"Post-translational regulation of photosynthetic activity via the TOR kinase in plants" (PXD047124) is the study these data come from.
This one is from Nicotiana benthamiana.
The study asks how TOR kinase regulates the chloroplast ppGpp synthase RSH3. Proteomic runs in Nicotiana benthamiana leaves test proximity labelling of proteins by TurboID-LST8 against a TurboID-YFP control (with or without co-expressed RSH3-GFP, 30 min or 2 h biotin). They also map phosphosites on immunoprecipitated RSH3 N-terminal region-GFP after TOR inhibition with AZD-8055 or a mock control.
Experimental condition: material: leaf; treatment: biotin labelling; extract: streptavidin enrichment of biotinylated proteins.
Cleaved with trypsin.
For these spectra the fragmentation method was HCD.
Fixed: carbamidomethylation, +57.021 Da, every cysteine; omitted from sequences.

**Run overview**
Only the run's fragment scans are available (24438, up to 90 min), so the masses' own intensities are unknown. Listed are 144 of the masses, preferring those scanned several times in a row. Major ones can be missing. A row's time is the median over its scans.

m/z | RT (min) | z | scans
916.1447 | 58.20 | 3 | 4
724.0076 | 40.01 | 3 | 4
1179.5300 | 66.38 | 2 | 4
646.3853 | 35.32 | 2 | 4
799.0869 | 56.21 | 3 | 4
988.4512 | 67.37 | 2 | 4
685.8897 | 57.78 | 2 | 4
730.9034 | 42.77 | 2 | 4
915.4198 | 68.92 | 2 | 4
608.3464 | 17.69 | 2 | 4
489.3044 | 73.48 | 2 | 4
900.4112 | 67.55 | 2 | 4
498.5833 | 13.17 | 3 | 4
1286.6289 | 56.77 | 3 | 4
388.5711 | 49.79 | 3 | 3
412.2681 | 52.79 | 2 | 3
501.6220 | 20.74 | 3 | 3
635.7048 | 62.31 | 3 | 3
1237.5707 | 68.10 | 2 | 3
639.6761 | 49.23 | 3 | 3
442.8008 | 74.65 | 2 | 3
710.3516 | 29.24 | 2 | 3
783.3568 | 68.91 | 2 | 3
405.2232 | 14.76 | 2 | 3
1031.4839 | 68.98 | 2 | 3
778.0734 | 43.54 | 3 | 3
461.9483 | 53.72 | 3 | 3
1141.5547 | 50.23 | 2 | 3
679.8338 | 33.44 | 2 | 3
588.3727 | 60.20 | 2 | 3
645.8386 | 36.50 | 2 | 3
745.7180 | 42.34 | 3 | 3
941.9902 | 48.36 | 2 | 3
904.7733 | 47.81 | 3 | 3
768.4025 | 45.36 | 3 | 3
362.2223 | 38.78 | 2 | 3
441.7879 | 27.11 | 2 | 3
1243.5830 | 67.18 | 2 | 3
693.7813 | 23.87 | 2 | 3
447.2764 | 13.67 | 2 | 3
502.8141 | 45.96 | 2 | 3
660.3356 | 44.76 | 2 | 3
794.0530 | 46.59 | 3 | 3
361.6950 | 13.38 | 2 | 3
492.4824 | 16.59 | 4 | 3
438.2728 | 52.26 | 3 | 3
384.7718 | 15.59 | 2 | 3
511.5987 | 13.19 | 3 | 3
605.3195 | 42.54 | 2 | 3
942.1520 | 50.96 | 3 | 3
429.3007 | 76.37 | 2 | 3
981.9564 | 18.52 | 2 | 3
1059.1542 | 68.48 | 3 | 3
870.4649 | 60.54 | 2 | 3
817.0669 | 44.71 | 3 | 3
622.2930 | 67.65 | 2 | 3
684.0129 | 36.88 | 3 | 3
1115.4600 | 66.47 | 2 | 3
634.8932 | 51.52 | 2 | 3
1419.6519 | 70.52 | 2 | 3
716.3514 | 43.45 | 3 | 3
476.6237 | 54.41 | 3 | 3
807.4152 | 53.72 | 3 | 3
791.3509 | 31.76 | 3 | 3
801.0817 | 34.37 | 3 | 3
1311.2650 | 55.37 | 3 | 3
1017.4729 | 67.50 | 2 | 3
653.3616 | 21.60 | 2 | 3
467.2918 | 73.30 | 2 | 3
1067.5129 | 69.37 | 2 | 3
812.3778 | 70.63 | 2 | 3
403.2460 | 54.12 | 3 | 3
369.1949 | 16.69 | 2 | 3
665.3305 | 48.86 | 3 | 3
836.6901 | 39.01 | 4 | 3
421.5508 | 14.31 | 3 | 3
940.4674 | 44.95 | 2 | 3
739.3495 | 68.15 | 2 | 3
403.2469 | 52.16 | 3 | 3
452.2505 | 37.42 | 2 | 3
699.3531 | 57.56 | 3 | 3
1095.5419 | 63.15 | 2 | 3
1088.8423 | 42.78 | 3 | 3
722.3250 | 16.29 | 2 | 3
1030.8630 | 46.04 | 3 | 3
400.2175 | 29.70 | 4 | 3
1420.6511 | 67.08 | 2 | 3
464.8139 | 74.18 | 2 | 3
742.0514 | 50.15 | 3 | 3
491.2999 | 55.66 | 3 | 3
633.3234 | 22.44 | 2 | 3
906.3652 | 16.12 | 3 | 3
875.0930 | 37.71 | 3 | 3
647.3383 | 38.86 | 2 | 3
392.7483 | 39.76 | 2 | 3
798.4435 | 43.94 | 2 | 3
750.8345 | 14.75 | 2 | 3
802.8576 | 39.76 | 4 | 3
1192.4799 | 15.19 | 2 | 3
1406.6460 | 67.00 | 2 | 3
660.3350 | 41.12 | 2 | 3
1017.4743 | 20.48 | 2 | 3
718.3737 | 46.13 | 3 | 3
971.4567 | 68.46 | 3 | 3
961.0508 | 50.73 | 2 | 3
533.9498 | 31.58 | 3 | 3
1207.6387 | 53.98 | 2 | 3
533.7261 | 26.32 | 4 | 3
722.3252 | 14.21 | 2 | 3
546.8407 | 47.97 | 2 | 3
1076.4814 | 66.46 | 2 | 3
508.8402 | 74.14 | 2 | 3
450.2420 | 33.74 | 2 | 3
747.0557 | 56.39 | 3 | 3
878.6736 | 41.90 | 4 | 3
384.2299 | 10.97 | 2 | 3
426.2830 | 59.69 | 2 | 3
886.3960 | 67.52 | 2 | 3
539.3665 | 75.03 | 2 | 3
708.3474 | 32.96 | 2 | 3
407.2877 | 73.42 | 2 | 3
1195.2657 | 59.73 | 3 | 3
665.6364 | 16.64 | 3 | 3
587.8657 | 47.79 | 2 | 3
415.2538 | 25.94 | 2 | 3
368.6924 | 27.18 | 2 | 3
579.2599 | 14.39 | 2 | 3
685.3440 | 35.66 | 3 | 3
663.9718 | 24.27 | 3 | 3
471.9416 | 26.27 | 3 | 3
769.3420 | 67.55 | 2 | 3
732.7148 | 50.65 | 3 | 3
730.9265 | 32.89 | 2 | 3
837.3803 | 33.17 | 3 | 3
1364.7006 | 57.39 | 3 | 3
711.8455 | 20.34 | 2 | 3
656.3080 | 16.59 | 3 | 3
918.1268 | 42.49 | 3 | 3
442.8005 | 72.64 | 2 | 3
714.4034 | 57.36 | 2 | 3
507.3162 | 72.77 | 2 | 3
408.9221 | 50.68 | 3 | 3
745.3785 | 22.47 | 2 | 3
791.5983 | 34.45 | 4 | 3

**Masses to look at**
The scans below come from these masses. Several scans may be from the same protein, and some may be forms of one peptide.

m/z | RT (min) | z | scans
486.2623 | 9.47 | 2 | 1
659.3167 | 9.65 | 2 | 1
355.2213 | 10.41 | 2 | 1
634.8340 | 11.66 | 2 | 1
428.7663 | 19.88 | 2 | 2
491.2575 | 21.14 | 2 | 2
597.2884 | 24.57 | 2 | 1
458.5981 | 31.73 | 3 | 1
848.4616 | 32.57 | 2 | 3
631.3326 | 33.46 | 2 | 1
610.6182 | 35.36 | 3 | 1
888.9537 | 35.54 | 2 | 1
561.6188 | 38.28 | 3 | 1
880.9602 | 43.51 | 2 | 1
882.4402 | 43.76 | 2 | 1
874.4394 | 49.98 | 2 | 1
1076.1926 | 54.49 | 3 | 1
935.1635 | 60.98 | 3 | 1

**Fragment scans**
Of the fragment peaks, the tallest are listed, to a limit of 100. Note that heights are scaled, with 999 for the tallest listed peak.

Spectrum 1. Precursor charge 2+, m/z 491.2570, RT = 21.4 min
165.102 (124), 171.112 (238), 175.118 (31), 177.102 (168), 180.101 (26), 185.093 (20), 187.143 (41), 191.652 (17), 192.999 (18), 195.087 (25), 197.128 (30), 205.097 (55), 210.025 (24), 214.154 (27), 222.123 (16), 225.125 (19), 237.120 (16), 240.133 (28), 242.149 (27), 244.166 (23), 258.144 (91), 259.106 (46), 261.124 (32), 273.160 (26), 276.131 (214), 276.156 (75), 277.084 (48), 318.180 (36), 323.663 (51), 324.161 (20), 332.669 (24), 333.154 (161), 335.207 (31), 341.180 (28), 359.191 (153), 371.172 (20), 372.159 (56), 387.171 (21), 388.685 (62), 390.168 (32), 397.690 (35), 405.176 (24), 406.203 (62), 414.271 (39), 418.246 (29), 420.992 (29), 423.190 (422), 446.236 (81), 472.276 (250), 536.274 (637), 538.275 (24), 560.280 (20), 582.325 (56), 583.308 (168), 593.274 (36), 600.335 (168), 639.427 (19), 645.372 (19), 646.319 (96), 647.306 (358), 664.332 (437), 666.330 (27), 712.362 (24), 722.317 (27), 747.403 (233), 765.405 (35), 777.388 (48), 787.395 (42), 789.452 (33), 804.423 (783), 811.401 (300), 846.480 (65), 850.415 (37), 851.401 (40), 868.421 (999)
Assigned peaks: {"y2": 276.16, "y3": 423.19, "y4": 536.27, "y5": 664.33, "y5++": 332.67, "y6": 811.40, "y6++": 406.20, "y7": 868.42, "b2": 171.11, "b3": 318.18, "b4": 446.24, "y2-H2O": 258.14, "y3-CH4SO": 359.19, "y3-H2O": 405.18, "y4-CH4SO": 472.28, "y5-CH4SO": 600.34, "y5-H2O": 646.32, "y5-NH3": 647.31, "y5-H2O++": 323.66, "y6-CH4SO": 747.40, "y6-NH3++": 397.69, "y7-CH4SO": 804.42, "y7-H2O": 850.42, "y7-NH3": 851.40, "a4": 418.25, "internal GF-CO": 177.10, "internal GF": 205.10, "internal QI-CO": 214.15, "internal QI": 242.15, "internal IM(ox)": 261.12, "internal M(ox)E": 277.08, "internal GFQ": 333.15, "internal IM(ox)E-H2O": 372.16, "internal IM(ox)E": 390.17}
First choice: LGFQIM(ox)EK, probability 0.99
From: Uncharacterized protein LOC104235495 (LOC104235495, A0A1U7XM61, Nicotiana sylvestris)

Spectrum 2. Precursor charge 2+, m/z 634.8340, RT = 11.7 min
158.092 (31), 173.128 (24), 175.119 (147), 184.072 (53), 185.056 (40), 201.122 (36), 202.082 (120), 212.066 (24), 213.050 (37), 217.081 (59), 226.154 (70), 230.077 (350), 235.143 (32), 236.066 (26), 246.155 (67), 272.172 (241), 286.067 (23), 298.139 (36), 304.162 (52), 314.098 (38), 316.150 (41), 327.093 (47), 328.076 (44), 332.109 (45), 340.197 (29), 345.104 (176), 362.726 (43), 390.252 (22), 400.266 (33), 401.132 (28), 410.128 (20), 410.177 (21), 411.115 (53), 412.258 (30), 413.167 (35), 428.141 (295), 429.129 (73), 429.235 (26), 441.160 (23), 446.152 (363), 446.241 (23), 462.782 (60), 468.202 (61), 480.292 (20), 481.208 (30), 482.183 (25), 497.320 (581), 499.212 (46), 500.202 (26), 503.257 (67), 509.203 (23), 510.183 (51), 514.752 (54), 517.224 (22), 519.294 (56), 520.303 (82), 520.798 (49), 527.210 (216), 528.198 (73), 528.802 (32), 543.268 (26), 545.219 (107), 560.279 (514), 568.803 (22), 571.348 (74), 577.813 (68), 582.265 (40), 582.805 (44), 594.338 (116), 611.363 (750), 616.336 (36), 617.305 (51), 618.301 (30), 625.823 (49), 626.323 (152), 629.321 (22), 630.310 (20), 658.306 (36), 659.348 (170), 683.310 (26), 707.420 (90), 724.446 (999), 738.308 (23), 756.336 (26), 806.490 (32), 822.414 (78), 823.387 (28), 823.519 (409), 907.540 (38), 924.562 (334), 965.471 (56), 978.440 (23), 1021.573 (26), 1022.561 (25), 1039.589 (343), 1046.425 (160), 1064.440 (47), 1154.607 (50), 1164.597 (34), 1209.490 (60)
Assigned peaks: none made
First choice: unassigned

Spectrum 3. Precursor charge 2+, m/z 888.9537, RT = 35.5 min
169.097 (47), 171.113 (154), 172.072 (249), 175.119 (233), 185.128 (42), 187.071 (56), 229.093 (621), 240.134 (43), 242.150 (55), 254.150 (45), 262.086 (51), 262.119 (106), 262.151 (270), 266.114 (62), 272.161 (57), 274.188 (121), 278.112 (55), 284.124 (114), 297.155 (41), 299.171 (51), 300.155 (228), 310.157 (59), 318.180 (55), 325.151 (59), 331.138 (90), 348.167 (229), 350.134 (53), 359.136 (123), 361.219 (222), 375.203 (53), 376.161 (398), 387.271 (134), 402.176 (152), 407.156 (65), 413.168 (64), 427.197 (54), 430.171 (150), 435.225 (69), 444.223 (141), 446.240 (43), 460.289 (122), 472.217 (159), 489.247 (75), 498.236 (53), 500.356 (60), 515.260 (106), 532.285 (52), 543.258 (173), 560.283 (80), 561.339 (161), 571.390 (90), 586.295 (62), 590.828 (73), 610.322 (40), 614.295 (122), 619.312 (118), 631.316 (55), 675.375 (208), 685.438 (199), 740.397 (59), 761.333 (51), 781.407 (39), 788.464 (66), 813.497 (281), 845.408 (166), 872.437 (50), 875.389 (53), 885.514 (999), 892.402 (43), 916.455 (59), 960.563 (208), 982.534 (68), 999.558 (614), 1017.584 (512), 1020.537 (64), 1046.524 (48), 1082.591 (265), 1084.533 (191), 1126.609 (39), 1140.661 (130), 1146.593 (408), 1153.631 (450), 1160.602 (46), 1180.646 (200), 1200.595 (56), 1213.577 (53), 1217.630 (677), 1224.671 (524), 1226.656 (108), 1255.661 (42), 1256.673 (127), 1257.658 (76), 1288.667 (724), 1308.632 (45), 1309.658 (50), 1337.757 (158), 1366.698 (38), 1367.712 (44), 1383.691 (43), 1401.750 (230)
Assigned peaks: {"y1": 175.12, "y2": 262.15, "y3": 361.22, "y4": 460.29, "y5": 561.34, "y6": 675.38, "y7": 788.46, "y8": 885.51, "y9": 999.56, "y10": 1146.59, "y11": 1217.63, "y12": 1288.67, "y13": 1401.75, "b2": 172.07, "b3": 229.09, "b4": 376.16, "b5": 489.25, "b6": 560.28, "b7": 631.32, "b9": 892.40, "y9-NH3": 982.53, "y10-CH4SO": 1082.59, "y11-CH4SO": 1153.63, "y11-NH3": 1200.60, "y12-CH4SO": 1224.67, "y13-CH4SO": 1337.76, "b4-NH3": 359.14, "b5-NH3": 472.22, "b6-NH3": 543.26, "b7-NH3": 614.30, "b8-NH3": 761.33, "b11-H2O": 1084.53, "a4": 348.17, "a6": 532.29, "internal LA": 185.13, "internal M(ox)N": 262.09, "internal GGF": 262.12, "internal GFL": 318.18, "internal GGFL": 375.20}
First choice: NGGFLAAM(ox)NPLNTVVSR, probability 0.99
From: Uncharacterized protein LOC104235495 (LOC104235495, A0A1U7XM61, Nicotiana sylvestris)

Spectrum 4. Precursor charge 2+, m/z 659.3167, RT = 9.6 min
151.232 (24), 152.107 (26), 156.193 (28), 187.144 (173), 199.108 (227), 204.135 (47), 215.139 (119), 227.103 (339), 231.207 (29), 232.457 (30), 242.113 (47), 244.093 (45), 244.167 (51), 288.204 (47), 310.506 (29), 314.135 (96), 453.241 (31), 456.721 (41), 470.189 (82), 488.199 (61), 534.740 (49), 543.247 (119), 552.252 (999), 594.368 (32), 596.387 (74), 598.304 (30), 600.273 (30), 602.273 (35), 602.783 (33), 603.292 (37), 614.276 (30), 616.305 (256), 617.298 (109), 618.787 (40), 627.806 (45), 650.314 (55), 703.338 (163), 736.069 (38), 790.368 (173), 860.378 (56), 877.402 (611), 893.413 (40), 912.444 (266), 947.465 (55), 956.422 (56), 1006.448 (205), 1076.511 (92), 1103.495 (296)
Assigned peaks: {"y2": 204.14, "y6": 616.31, "y7": 703.34, "y8": 790.37, "y9": 877.40, "y10": 1006.45, "y11": 1103.50, "y11++": 552.25, "b2": 215.14, "y9-NH3": 860.38, "y11-H2O++": 543.25, "a2": 187.14, "p-H2O++": 650.31, "internal TP": 199.11, "internal PE": 227.10, "internal PES": 314.14, "internal PESSS": 488.20}
First choice: LTPESSSPSNNGK, probability 0.99
From: H(+)-exporting diphosphatase (LOC107774827, A0A1S3YD88, Nicotiana tabacum)

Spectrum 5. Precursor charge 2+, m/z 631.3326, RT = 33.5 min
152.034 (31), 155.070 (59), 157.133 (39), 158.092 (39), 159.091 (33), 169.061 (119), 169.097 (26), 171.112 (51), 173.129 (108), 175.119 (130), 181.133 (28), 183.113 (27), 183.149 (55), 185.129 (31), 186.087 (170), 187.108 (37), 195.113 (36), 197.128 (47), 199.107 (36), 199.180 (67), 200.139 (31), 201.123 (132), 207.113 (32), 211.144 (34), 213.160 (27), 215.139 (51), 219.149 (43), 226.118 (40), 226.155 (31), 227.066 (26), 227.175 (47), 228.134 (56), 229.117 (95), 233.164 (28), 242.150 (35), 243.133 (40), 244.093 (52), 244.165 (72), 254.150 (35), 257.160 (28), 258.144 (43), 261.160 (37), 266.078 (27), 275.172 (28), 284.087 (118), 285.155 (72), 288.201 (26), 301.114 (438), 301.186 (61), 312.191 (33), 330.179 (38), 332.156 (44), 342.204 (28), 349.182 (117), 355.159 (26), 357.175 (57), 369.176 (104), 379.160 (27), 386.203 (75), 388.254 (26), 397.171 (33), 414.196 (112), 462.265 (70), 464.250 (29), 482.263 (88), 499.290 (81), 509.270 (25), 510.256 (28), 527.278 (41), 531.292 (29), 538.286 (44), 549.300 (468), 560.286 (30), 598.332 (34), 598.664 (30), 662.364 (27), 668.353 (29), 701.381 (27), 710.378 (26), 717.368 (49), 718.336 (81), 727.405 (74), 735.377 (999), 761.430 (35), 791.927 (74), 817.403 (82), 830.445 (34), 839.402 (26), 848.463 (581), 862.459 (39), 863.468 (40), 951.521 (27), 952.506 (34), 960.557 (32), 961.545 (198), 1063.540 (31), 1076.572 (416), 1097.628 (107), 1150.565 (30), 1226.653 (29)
Assigned peaks: {"y1": 175.12, "y3": 349.18, "y4": 462.27, "y5": 549.30, "y6": 735.38, "y7": 848.46, "y8": 961.55, "y9": 1076.57, "b2": 186.09, "b3": 301.11, "b4": 414.20, "b5": 527.28, "y3-NH3": 332.16, "y5-H2O": 531.29, "y6-H2O": 717.37, "y7-H2O": 830.45, "b2-NH3": 169.06, "b3-NH3": 284.09, "b4-NH3": 397.17, "b5-H2O": 509.27, "b5-NH3": 510.26, "a2": 158.09, "a4": 386.20, "a5": 499.29, "internal SI-CO": 173.13, "internal SI-H2O": 183.11, "internal LL-CO": 199.18, "internal SI": 201.12, "internal LL": 227.18, "internal DL": 229.12, "internal QD": 244.09, "internal DLL": 342.20, "internal QDL": 357.18, "Imm-W": 159.09}
First choice: GQDLLWSISSR, probability 0.99
From: Uncharacterized protein LOC104235495 (LOC104235495, A0A1U7XM61, Nicotiana sylvestris)

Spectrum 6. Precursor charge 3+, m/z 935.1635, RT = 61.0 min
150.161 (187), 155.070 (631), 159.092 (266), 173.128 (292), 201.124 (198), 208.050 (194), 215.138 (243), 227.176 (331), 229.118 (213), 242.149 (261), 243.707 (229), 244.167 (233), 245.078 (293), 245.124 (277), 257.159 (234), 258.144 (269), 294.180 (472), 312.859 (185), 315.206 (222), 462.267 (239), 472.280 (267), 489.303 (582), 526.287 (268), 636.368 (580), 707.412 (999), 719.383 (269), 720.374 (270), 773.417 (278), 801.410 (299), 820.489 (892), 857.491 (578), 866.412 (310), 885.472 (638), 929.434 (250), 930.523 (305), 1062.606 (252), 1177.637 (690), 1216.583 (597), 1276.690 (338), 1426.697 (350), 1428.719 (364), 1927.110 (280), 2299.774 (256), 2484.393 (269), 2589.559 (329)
Assigned peaks: {"y4": 489.30, "y5": 636.37, "y6": 707.41, "y7": 820.49, "y9": 1062.61, "y10": 1177.64, "y11": 1276.69, "b2": 201.12, "b5": 472.28, "b8": 885.47, "b11": 1216.58, "b13": 1426.70, "y2-H2O": 257.16, "y2-NH3": 258.14, "a2": 173.13, "internal LT": 215.14, "internal IL": 227.18, "internal LQ": 242.15, "internal DE": 245.08, "internal PLTVD": 526.29, "Imm-W": 159.09}
First choice: ISTGIWNISDEPLTVDEILAFTLQK, probability 0.99
From: Uncharacterized protein LOC104235495 (LOC104235495, A0A1U7XM61, Nicotiana sylvestris)

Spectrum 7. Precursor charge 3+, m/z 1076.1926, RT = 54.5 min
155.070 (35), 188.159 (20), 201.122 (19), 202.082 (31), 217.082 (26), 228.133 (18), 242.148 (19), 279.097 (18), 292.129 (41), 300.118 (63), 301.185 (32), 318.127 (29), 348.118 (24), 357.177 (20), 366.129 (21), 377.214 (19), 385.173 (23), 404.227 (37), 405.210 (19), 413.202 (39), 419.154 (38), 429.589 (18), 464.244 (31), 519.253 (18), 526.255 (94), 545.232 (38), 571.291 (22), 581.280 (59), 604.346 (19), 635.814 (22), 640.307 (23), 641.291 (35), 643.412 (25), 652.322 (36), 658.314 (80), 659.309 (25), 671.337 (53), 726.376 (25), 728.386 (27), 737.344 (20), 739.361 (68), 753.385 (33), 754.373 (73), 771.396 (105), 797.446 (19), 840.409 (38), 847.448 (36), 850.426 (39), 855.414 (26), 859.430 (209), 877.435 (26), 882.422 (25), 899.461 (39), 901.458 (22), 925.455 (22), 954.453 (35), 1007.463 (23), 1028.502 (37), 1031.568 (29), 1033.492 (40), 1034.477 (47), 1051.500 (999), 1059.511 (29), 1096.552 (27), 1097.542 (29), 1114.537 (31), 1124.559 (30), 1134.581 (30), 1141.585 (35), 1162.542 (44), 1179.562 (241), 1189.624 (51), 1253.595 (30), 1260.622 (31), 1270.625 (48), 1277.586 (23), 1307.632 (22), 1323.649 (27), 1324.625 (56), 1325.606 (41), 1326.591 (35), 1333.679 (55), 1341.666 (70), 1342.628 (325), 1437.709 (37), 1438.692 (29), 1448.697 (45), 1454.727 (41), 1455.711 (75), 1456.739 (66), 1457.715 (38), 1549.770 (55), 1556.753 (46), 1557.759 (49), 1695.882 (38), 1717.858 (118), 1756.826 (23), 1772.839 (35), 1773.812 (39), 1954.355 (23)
Assigned peaks: {"y3": 377.21, "y4": 464.24, "y6": 652.32, "y7": 739.36, "y8": 840.41, "y9": 954.45, "y10": 1051.50, "y10++": 526.26, "y11": 1179.56, "y12": 1342.63, "y13": 1455.71, "y14": 1556.75, "y16": 1772.84, "b2": 202.08, "b5": 545.23, "b6": 658.31, "b7": 771.40, "b8": 899.46, "b9": 1028.50, "b10": 1141.59, "b11": 1270.63, "b12": 1341.67, "y10-H2O": 1033.49, "y10-NH3": 1034.48, "y11-NH3": 1162.54, "y11-H2O++": 581.28, "y12-NH3": 1325.61, "y13-NH3": 1438.69, "b6-H2O": 640.31, "b6-NH3": 641.29, "b7-H2O": 753.39, "b7-NH3": 754.37, "b8-NH3": 882.42, "b10-NH3": 1124.56, "b11-NH3": 1253.60, "b12-H2O": 1323.65, "b12-NH3": 1324.63, "b13-NH3": 1437.71, "internal LS": 201.12, "internal SE": 217.08, "internal QL": 242.15, "internal YQ": 292.13, "internal SET-H2O": 300.12, "internal SET": 318.13, "internal LYQ": 405.21, "y14 13C": 1557.76}
First choice: NSNTQLLQELEALSETLYQPNTSSTSTTR, probability 0.99
From: Uncharacterized protein LOC104235495 (LOC104235495, A0A1U7XM61, Nicotiana sylvestris)

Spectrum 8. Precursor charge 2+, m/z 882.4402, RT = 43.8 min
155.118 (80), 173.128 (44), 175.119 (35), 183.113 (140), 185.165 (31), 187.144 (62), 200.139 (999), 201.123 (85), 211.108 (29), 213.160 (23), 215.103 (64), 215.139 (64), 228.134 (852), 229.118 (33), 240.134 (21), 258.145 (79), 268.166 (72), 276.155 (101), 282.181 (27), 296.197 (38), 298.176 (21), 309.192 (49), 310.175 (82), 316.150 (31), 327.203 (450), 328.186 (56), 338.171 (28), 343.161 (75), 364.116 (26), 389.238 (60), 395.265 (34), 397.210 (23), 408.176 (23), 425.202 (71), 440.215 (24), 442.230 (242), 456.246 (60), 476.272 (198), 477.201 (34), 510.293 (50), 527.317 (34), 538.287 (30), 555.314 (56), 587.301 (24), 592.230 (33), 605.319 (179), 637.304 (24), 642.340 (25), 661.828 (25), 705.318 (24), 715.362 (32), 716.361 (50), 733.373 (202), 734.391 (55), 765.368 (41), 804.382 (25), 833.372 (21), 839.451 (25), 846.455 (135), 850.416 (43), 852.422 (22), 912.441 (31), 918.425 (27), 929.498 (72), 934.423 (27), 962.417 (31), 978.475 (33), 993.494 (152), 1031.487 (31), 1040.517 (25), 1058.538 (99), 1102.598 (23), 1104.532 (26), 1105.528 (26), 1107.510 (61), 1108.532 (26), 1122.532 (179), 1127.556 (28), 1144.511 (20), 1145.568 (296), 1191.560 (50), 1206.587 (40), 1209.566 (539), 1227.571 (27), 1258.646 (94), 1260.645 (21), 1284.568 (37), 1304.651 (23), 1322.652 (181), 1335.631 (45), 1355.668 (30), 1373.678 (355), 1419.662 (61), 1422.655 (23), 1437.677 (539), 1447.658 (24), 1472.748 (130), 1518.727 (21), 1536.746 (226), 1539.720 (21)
Assigned peaks: {"y2": 276.16, "y3": 389.24, "y4": 476.27, "y5": 605.32, "y6": 733.37, "y7": 846.46, "y8": 993.49, "y9": 1122.53, "y10": 1209.57, "y11": 1322.65, "y11++": 661.83, "y12": 1437.68, "y13": 1536.75, "b2": 228.13, "b3": 327.20, "b4": 442.23, "b5": 555.31, "b6": 642.34, "b8": 918.43, "y2-H2O": 258.15, "y5-H2O": 587.30, "y6-H2O": 715.36, "y8-CH4SO": 929.50, "y9-CH4SO": 1058.54, "y9-H2O": 1104.53, "y10-CH4SO": 1145.57, "y10-H2O": 1191.56, "y11-CH4SO": 1258.65, "y11-H2O": 1304.65, "y12-CH4SO": 1373.68, "y12-H2O": 1419.66, "y13-CH4SO": 1472.75, "y13-H2O": 1518.73, "b2-NH3": 211.11, "b3-H2O": 309.19, "b3-NH3": 310.18, "b4-NH3": 425.20, "b5-NH3": 538.29, "a2": 200.14, "a5": 527.32, "internal LS-CO": 173.13, "internal LS-H2O": 183.11, "internal LV-CO": 185.17, "internal LS": 201.12, "internal LV": 213.16, "internal VD": 215.10, "internal DL": 229.12, "internal DLS": 316.15, "internal LVD": 328.19, "internal SEM(ox)": 364.12, "internal LSEM(ox)": 477.20, "y9-H2O 13C": 1105.53}
First choice: NLVDLSEM(ox)IQESIEK, probability 0.99
From: Uncharacterized protein LOC104235495 (LOC104235495, A0A1U7XM61, Nicotiana sylvestris)

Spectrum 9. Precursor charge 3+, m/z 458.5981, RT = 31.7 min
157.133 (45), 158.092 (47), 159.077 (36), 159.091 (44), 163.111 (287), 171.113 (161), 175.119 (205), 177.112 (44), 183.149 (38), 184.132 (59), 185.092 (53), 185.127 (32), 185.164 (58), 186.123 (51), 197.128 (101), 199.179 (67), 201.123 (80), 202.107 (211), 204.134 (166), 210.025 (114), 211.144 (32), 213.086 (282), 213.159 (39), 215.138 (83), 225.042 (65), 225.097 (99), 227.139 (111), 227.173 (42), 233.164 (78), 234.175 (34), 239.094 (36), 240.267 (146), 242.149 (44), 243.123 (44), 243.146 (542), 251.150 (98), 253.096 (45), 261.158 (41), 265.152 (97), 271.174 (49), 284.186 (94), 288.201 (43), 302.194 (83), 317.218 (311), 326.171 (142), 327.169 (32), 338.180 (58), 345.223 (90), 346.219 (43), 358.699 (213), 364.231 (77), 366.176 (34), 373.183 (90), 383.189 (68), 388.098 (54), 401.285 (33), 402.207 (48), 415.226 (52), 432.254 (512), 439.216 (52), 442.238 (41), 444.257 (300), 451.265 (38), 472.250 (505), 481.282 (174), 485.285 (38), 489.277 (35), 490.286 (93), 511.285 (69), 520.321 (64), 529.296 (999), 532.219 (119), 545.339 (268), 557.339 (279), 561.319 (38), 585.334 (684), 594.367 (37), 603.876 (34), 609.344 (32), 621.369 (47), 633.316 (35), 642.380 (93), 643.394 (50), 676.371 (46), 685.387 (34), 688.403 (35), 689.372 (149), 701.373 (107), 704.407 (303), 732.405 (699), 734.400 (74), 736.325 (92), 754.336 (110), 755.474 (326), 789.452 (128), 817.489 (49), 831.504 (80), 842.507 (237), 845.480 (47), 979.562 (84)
Assigned peaks: {"y2": 204.13, "y3": 317.22, "y5": 529.30, "y5++": 265.15, "y6": 642.38, "y7": 789.45, "y11++": 609.34, "b3": 373.18, "b4": 472.25, "b5": 585.33, "b6": 732.41, "b7": 845.48, "y2-H2O": 186.12, "y5-H2O": 511.29, "a4": 444.26, "a5": 557.34, "a6": 704.41, "a7": 817.49, "internal IPD": 326.17, "internal PDLG": 383.19}
First choice: RESVIFIPDLGK, probability 0.99
From: Uncharacterized protein LOC104235495 (LOC104235495, A0A1U7XM61, Nicotiana sylvestris)

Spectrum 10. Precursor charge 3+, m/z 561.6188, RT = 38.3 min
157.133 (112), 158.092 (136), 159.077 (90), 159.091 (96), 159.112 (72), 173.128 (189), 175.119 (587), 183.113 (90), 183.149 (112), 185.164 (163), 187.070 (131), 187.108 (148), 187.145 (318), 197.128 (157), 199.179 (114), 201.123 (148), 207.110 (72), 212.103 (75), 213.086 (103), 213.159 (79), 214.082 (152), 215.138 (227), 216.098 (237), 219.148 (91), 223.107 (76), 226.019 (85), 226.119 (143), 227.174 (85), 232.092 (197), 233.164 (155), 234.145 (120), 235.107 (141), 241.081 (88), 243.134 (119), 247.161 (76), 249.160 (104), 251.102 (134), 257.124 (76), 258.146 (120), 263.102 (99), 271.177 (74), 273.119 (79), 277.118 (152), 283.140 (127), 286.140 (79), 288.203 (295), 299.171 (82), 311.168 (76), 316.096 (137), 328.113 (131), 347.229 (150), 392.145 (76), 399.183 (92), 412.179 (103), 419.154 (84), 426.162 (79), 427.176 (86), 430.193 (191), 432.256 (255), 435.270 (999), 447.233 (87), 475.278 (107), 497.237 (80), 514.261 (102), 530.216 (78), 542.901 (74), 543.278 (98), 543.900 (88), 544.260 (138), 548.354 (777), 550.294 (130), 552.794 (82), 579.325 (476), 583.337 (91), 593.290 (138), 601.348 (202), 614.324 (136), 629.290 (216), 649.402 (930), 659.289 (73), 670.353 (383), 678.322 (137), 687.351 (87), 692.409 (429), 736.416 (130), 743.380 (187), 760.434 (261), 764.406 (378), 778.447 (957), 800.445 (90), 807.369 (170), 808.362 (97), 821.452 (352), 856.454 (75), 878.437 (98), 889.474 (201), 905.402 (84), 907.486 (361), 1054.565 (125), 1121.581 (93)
Assigned peaks: {"y1": 175.12, "y2": 288.20, "y3": 435.27, "y4": 548.35, "y5": 649.40, "y6": 778.45, "y7": 907.49, "y8": 1054.57, "b2": 187.11, "b6": 514.26, "b7": 629.29, "b9": 905.40, "y1-NH3": 158.09, "y2-NH3": 271.18, "y6-H2O": 760.43, "y7-H2O": 889.47, "b6-NH3": 497.24, "a2": 159.11, "internal QGA": 257.12, "internal SQG": 273.12, "internal DFE": 392.15}
First choice: VSQGAADFEETLFIR, probability 0.99
From: Uncharacterized protein LOC104235495 (LOC104235495, A0A1U7XM61, Nicotiana sylvestris)

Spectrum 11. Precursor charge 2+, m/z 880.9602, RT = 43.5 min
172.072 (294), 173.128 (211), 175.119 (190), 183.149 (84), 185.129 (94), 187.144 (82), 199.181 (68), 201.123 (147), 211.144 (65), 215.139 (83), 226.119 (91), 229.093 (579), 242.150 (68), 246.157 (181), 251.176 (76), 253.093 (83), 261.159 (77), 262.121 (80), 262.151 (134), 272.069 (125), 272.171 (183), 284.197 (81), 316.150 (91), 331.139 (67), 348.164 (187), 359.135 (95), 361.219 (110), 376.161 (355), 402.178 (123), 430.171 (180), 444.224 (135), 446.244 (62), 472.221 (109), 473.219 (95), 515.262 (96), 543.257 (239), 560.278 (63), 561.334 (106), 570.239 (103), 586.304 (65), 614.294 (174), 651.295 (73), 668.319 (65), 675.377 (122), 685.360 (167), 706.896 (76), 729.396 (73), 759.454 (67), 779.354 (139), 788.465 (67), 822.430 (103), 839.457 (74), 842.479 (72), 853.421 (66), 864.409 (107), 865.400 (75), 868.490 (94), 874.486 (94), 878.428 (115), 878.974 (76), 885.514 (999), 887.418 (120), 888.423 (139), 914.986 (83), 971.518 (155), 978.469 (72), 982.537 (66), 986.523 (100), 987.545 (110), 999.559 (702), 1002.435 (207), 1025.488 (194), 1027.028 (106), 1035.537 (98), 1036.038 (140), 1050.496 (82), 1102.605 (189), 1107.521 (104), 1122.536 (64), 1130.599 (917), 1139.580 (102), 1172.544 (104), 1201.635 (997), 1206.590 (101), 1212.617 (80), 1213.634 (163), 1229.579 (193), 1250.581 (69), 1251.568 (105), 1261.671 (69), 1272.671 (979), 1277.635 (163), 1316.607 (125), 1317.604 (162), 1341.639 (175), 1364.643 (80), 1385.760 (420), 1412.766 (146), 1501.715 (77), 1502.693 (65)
Against scan 3, this peptide measures about 15.99 Da lighter. Recurring here: that scan's y1, y2, y3, y5, y6, y7, y8 and y9. Shifted by that mass: scan 3's y10 to 1130.60, y11 to 1201.64, y12 to 1272.67, y13 to 1385.76.
Assigned peaks: {"y1": 175.12, "y2": 262.15, "y3": 361.22, "y5": 561.33, "y6": 675.38, "y7": 788.47, "y8": 885.51, "y9": 999.56, "y10": 1130.60, "y11": 1201.64, "y12": 1272.67, "y13": 1385.76, "b2": 172.07, "b3": 229.09, "b4": 376.16, "b6": 560.28, "y8-NH3": 868.49, "y9-NH3": 982.54, "b4-NH3": 359.14, "b5-NH3": 472.22, "b6-NH3": 543.26, "b7-NH3": 614.29, "a4": 348.16, "internal TV-CO": 173.13, "internal PL-CO": 183.15, "internal LA": 185.13, "internal TV": 201.12, "internal PL": 211.14, "internal FL": 261.16, "internal GGF": 262.12}
First choice: NGGFLAAMNPLNTVVSR, probability 0.99
From: Uncharacterized protein LOC104235495 (LOC104235495, A0A1U7XM61, Nicotiana sylvestris)

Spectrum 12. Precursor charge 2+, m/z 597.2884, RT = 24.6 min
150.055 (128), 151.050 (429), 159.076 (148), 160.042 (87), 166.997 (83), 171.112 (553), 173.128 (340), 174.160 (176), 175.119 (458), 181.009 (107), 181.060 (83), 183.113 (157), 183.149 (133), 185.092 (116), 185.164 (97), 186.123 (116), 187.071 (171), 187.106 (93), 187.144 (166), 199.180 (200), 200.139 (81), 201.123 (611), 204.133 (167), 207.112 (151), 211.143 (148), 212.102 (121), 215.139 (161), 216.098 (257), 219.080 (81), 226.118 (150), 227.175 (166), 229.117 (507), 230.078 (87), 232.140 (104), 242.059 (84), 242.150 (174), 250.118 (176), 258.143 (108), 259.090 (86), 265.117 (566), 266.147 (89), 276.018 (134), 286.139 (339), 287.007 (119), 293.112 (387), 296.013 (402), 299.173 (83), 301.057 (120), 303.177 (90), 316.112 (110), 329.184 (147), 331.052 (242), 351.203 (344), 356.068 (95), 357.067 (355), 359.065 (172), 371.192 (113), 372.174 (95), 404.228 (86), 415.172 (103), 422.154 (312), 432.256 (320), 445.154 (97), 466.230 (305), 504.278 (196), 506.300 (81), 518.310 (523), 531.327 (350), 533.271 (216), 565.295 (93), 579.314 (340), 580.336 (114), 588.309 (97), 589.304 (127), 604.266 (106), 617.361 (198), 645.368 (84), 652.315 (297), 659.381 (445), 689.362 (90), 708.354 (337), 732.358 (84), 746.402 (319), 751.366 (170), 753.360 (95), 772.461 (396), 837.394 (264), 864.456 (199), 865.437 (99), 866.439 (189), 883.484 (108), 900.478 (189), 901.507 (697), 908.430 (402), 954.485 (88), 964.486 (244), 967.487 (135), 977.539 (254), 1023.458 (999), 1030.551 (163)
Assigned peaks: {"y2": 204.13, "y3": 351.20, "y4": 466.23, "y5": 579.31, "y6": 708.35, "y7": 837.39, "y8": 908.43, "y9": 1023.46, "b2": 171.11, "b3": 286.14, "y2-H2O": 186.12, "y2-NH3": 187.11, "a3": 258.14}
First choice: AVDAEELDFGK, probability 0.99
From: Uncharacterized protein LOC104235495 (LOC104235495, A0A1U7XM61, Nicotiana sylvestris)

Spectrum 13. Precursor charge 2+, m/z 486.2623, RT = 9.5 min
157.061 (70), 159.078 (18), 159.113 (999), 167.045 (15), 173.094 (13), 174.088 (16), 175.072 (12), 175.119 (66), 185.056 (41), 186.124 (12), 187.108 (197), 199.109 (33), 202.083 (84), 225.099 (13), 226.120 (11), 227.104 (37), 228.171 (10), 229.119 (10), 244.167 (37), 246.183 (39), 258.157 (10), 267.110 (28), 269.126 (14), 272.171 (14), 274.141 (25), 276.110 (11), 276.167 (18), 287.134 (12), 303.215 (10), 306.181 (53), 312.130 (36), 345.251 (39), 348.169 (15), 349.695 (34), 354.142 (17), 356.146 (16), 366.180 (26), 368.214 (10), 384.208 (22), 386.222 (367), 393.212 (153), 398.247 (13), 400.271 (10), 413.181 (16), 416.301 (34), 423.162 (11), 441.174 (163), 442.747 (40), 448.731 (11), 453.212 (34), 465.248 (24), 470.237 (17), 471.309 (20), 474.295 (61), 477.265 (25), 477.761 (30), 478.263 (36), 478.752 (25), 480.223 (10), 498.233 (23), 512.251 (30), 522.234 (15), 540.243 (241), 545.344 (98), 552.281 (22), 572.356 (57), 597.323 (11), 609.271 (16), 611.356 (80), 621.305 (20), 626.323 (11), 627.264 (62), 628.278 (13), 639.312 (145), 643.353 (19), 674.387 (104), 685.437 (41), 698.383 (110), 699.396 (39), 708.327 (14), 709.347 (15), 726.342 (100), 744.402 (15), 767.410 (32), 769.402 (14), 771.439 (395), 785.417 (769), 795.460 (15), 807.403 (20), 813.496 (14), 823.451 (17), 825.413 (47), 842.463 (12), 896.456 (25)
Assigned peaks: {"y2": 246.18, "y3": 345.25, "y4": 474.30, "y5": 611.36, "y5++": 306.18, "y6": 698.38, "y6++": 349.70, "y7": 785.42, "y7++": 393.21, "y8++": 442.75, "b2": 187.11, "b3": 274.14, "b5": 498.23, "b7": 726.34, "b8": 825.41, "y2-H2O": 228.17, "y7-H2O": 767.41, "y7-H2O++": 384.21, "b5-H2O": 480.22, "b6-H2O": 609.27, "b7-H2O": 708.33, "b8-H2O": 807.40, "a2": 159.11, "a5": 470.24, "internal SS-H2O": 157.06, "internal SS": 175.07, "internal SH": 225.10, "internal EV": 229.12, "internal HE": 267.11, "internal SSH": 312.13, "internal HEV-H2O": 348.17, "internal SHE": 354.14, "internal HEV": 366.18, "internal SSHE": 441.17, "internal SHEV": 453.21, "internal HEVV": 465.25}
First choice: SVSSHEVVK, probability 0.99
From: Uncharacterized protein LOC104235495 (LOC104235495, A0A1U7XM61, Nicotiana sylvestris)

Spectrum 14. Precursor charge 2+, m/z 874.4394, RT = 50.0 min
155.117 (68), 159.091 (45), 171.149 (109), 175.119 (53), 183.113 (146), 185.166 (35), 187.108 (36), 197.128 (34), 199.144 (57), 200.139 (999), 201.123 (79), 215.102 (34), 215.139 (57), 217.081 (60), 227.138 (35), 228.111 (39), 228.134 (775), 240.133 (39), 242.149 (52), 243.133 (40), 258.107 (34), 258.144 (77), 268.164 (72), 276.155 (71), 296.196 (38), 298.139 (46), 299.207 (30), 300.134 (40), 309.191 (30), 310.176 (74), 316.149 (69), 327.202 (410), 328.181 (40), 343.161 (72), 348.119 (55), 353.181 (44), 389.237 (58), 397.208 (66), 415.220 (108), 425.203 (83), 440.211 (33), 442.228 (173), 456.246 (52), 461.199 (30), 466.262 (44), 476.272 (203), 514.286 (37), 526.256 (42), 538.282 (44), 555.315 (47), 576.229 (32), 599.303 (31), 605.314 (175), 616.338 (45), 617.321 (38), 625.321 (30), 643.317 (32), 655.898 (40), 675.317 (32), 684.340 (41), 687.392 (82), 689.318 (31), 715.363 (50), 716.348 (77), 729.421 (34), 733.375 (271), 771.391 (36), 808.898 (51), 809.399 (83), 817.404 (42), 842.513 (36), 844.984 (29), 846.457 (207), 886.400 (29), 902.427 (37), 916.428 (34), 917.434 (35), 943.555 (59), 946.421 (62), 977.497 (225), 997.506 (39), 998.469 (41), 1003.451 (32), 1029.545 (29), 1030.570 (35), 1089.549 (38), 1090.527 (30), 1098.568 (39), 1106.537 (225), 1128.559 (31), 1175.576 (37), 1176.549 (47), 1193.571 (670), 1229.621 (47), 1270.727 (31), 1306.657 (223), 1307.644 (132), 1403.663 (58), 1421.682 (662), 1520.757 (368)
Against scan 8, this peptide measures about 16.00 Da lighter. The peaks in common include that scan's b4, b5, y2, y3, y4, y5, y6 and y7. Moved by the same mass: that scan's b8 to 902.43, y8 to 977.50, y9 to 1106.54, y10 to 1193.57, y11 to 1306.66.
Assigned peaks: {"y2": 276.16, "y3": 389.24, "y4": 476.27, "y5": 605.31, "y6": 733.38, "y7": 846.46, "y8": 977.50, "y9": 1106.54, "y10": 1193.57, "y11": 1306.66, "y12": 1421.68, "y13": 1520.76, "b2": 228.13, "b3": 327.20, "b4": 442.23, "b5": 555.32, "b7": 771.39, "b8": 902.43, "y2-H2O": 258.14, "y6-H2O": 715.36, "y6-NH3": 716.35, "y7-NH3++": 415.22, "y10-NH3": 1176.55, "y12-H2O": 1403.66, "b3-H2O": 309.19, "b3-NH3": 310.18, "b4-NH3": 425.20, "b5-NH3": 538.28, "b6-NH3": 625.32, "b9-H2O": 997.51, "a2": 200.14, "a3": 299.21, "internal LS-H2O": 183.11, "internal VD-CO": 187.11, "internal LS": 201.12, "internal VD": 215.10, "internal IE-CO": 215.14, "internal SE": 217.08, "internal IQ": 242.15, "internal IE": 243.13, "internal QE": 258.11, "internal DLS-H2O": 298.14, "internal DLS": 316.15, "internal SEM": 348.12}
First choice: NLVDLSEMIQESIEK, probability 0.99
From: Uncharacterized protein LOC104235495 (LOC104235495, A0A1U7XM61, Nicotiana sylvestris)

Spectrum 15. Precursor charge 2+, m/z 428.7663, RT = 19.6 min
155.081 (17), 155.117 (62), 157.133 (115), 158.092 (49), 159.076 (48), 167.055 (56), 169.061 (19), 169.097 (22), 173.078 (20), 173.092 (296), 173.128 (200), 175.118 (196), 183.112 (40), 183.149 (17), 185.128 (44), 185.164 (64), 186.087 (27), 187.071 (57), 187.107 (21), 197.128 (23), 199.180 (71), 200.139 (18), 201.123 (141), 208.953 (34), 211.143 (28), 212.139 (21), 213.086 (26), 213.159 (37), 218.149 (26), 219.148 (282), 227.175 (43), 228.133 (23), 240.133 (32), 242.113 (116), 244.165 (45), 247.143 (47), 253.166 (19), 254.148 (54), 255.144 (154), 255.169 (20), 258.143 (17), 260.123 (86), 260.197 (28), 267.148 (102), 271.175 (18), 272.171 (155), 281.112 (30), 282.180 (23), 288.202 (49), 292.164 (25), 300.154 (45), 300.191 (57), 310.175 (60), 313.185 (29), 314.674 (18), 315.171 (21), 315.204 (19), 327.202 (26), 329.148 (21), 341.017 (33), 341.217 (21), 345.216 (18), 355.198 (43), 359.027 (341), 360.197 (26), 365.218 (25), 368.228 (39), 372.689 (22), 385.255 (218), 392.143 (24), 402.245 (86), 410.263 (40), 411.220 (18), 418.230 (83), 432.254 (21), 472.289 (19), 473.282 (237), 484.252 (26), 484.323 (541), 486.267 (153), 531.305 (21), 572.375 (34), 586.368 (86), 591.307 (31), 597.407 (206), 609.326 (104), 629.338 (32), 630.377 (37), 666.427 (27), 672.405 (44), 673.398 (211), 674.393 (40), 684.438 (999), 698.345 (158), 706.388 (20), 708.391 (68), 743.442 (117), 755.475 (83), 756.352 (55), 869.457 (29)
Assigned peaks: {"y1": 175.12, "y2": 272.17, "y3": 385.26, "y4": 484.32, "y5": 597.41, "y6": 684.44, "y7": 755.48, "b2": 173.09, "b3": 260.12, "y1-NH3": 158.09, "y2-NH3": 255.14, "y3-NH3": 368.23, "y6-H2O": 666.43, "b2-H2O": 155.08, "b3-H2O": 242.11, "b4-H2O": 355.20, "internal AS": 159.08, "internal SL-CO": 173.13, "internal SL-H2O": 183.11, "internal LP-CO": 183.15, "internal LV-CO": 185.16, "internal SL": 201.12, "internal LP": 211.14, "internal LV": 213.16, "internal SLV-H2O": 282.18, "internal SLV": 300.19}
First choice: TASLVLPR, probability 0.99
From: Uncharacterized protein LOC104235495 (LOC104235495, A0A1U7XM61, Nicotiana sylvestris)

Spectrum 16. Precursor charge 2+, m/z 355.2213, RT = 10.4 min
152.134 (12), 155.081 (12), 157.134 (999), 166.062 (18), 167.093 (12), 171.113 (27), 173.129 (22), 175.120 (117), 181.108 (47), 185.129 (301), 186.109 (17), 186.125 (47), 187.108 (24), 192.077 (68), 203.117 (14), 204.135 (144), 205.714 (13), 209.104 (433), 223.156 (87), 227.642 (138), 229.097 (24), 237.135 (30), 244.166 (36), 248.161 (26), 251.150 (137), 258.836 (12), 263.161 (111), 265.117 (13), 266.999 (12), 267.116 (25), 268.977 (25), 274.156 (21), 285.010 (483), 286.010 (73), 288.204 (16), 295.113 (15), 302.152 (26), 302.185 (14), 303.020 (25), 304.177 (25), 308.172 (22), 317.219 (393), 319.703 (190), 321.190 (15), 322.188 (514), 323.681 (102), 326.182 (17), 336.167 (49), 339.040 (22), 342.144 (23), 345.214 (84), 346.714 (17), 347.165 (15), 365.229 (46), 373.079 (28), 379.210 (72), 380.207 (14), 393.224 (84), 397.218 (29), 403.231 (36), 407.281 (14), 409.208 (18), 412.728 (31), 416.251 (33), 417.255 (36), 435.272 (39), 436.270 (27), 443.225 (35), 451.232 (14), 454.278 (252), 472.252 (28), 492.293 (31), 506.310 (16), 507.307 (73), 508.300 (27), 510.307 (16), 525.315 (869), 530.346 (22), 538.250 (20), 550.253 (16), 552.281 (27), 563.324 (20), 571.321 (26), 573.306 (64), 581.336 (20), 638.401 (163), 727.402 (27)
Assigned peaks: {"y2": 204.14, "y3": 317.22, "y4": 454.28, "y4++": 227.64, "y5": 525.32, "y5++": 263.16, "y6": 638.40, "y6++": 319.70, "b2": 185.13, "b4": 393.22, "b5": 506.31, "b6": 563.32, "y2-H2O": 186.13, "y2-NH3": 187.11, "y4-H2O": 436.27, "a2": 157.13, "a4": 365.23, "internal IG": 171.11, "internal AH-CO": 181.11, "internal AH": 209.10, "internal HI-CO": 223.16, "internal HI": 251.15, "internal HIG": 308.17, "internal LAH": 322.19, "internal AHIG": 379.21, "internal LAHI": 435.27}
First choice: ALAHIGK, probability 0.99
From: Uncharacterized protein LOC104235495 (LOC104235495, A0A1U7XM61, Nicotiana sylvestris)

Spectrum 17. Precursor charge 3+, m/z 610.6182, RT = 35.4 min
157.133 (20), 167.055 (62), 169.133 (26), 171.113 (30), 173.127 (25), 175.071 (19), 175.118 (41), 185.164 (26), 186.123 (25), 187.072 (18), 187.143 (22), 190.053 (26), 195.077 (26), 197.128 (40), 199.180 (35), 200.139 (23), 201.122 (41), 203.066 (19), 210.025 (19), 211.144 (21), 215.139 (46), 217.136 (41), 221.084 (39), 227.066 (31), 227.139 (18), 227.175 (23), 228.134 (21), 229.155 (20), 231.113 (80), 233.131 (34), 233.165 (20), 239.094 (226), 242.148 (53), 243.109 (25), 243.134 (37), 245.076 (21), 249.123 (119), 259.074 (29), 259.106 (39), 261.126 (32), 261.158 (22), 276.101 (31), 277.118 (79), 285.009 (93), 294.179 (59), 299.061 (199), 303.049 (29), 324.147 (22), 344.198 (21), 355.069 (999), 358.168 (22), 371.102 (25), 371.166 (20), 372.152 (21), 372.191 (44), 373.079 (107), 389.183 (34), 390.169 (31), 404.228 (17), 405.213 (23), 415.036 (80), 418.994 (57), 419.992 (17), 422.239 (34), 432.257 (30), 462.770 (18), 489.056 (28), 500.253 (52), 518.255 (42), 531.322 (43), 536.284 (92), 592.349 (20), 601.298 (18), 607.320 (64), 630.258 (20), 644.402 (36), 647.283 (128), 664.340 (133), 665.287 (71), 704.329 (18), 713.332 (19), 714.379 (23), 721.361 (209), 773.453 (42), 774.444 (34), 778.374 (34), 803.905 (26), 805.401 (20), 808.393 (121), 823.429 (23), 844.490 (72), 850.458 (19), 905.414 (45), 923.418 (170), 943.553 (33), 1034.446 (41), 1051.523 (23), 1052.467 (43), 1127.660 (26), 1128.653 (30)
Assigned peaks: {"y2": 294.18, "y3": 422.24, "y4": 536.28, "y5": 607.32, "y6": 664.34, "y7": 721.36, "y8": 808.39, "y9": 923.42, "y10": 1052.47, "b2": 277.12, "b4": 518.26, "b5": 665.29, "b6": 778.37, "y3-H2O": 404.23, "y3-NH3": 405.21, "y7-NH3": 704.33, "y9-H2O": 905.41, "y10-H2O": 1034.45, "b2-H2O": 259.11, "b3-H2O": 372.19, "b4-H2O": 500.25, "b5-CH4SO": 601.30, "b5-H2O": 647.28, "b6-CH4SO": 714.38, "a2": 249.12, "internal GAN": 243.11, "internal GANQ": 371.17, "internal LQM(ox)": 389.18, "internal M(ox)LE": 390.17}
First choice: EFLQM(ox)LEDSGGANQFK, probability 0.99
From: Uncharacterized protein LOC104235495 (LOC104235495, A0A1U7XM61, Nicotiana sylvestris)

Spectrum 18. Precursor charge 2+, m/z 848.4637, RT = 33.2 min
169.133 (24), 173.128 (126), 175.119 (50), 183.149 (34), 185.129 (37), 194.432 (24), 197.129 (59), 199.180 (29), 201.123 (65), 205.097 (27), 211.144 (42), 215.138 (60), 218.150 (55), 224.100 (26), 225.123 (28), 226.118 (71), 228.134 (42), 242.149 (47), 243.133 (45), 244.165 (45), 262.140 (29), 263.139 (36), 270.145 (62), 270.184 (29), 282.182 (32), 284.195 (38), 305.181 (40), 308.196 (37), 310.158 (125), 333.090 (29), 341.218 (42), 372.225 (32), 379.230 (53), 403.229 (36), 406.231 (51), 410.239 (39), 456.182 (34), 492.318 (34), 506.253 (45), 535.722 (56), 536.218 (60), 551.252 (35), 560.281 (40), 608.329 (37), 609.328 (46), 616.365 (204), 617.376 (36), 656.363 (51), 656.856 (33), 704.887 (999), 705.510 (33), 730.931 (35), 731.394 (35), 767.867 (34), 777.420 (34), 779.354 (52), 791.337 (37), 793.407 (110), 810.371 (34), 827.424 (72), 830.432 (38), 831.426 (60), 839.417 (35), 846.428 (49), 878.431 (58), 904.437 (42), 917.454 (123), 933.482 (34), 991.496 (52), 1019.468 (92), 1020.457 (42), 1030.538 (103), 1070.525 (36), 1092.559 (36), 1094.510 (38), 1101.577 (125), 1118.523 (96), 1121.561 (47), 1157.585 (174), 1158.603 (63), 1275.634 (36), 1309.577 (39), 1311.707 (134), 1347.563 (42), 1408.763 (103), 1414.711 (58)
Assigned peaks: {"y2": 218.15, "y3": 305.18, "y4": 406.23, "y6": 616.37, "y7": 731.39, "y8": 846.43, "y9": 917.45, "y10": 1030.54, "y11": 1101.58, "y13": 1311.71, "y13++": 656.36, "y14": 1408.76, "y14++": 704.89, "y2-NH3": 201.12, "b3-H2O": 270.15, "internal PIA": 282.18, "internal PPI": 308.20, "internal PPIA": 379.23, "internal PPIAI": 492.32}
First choice: TSVPPIAIADDPITSAK, probability 0.99
From: Uncharacterized protein LOC104235495 (LOC104235495, A0A1U7XM61, Nicotiana sylvestris)

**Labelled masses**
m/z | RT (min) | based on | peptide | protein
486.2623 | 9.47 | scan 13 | SVSSHEVVK | Uncharacterized protein LOC104235495 (A0A1U7XM61)
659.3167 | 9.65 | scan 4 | LTPESSSPSNNGK | H(+)-exporting diphosphatase (A0A1S3YD88)
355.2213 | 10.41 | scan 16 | ALAHIGK | Uncharacterized protein LOC104235495 (A0A1U7XM61)
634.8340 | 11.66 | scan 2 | unknown | -
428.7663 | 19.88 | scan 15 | TASLVLPR | Uncharacterized protein LOC104235495 (A0A1U7XM61)
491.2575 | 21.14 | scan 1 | LGFQIM(ox)EK | Uncharacterized protein LOC104235495 (A0A1U7XM61)
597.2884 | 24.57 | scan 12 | AVDAEELDFGK | Uncharacterized protein LOC104235495 (A0A1U7XM61)
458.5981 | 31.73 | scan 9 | RESVIFIPDLGK | Uncharacterized protein LOC104235495 (A0A1U7XM61)
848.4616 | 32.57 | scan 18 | TSVPPIAIADDPITSAK | Uncharacterized protein LOC104235495 (A0A1U7XM61)
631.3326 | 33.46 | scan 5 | GQDLLWSISSR | Uncharacterized protein LOC104235495 (A0A1U7XM61)
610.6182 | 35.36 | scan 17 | EFLQM(ox)LEDSGGANQFK | Uncharacterized protein LOC104235495 (A0A1U7XM61)
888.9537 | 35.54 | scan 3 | NGGFLAAM(ox)NPLNTVVSR | Uncharacterized protein LOC104235495 (A0A1U7XM61)
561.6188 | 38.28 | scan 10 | VSQGAADFEETLFIR | Uncharacterized protein LOC104235495 (A0A1U7XM61)
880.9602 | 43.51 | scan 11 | NGGFLAAMNPLNTVVSR | Uncharacterized protein LOC104235495 (A0A1U7XM61)
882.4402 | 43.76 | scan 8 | NLVDLSEM(ox)IQESIEK | Uncharacterized protein LOC104235495 (A0A1U7XM61)
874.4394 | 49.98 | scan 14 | NLVDLSEMIQESIEK | Uncharacterized protein LOC104235495 (A0A1U7XM61)
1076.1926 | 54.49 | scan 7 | NSNTQLLQELEALSETLYQPNTSSTSTTR | Uncharacterized protein LOC104235495 (A0A1U7XM61)
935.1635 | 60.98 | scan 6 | ISTGIWNISDEPLTVDEILAFTLQK | Uncharacterized protein LOC104235495 (A0A1U7XM61)

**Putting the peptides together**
- Scans 1, 3, 5, 6, 7, 8, 9, 10, 11, 12, 13, 14, 15, 16, 17 and 18: 14 peptides of Uncharacterized protein LOC104235495 (LOC104235495, A0A1U7XM61, Nicotiana sylvestris). These scans cover residues 62-90, 92-116, 185-191, 238-252, 283-308, 337-344, 479-487, 544-559, 580-591, 601-617, 723-747 and 902-912 of its 931 residues.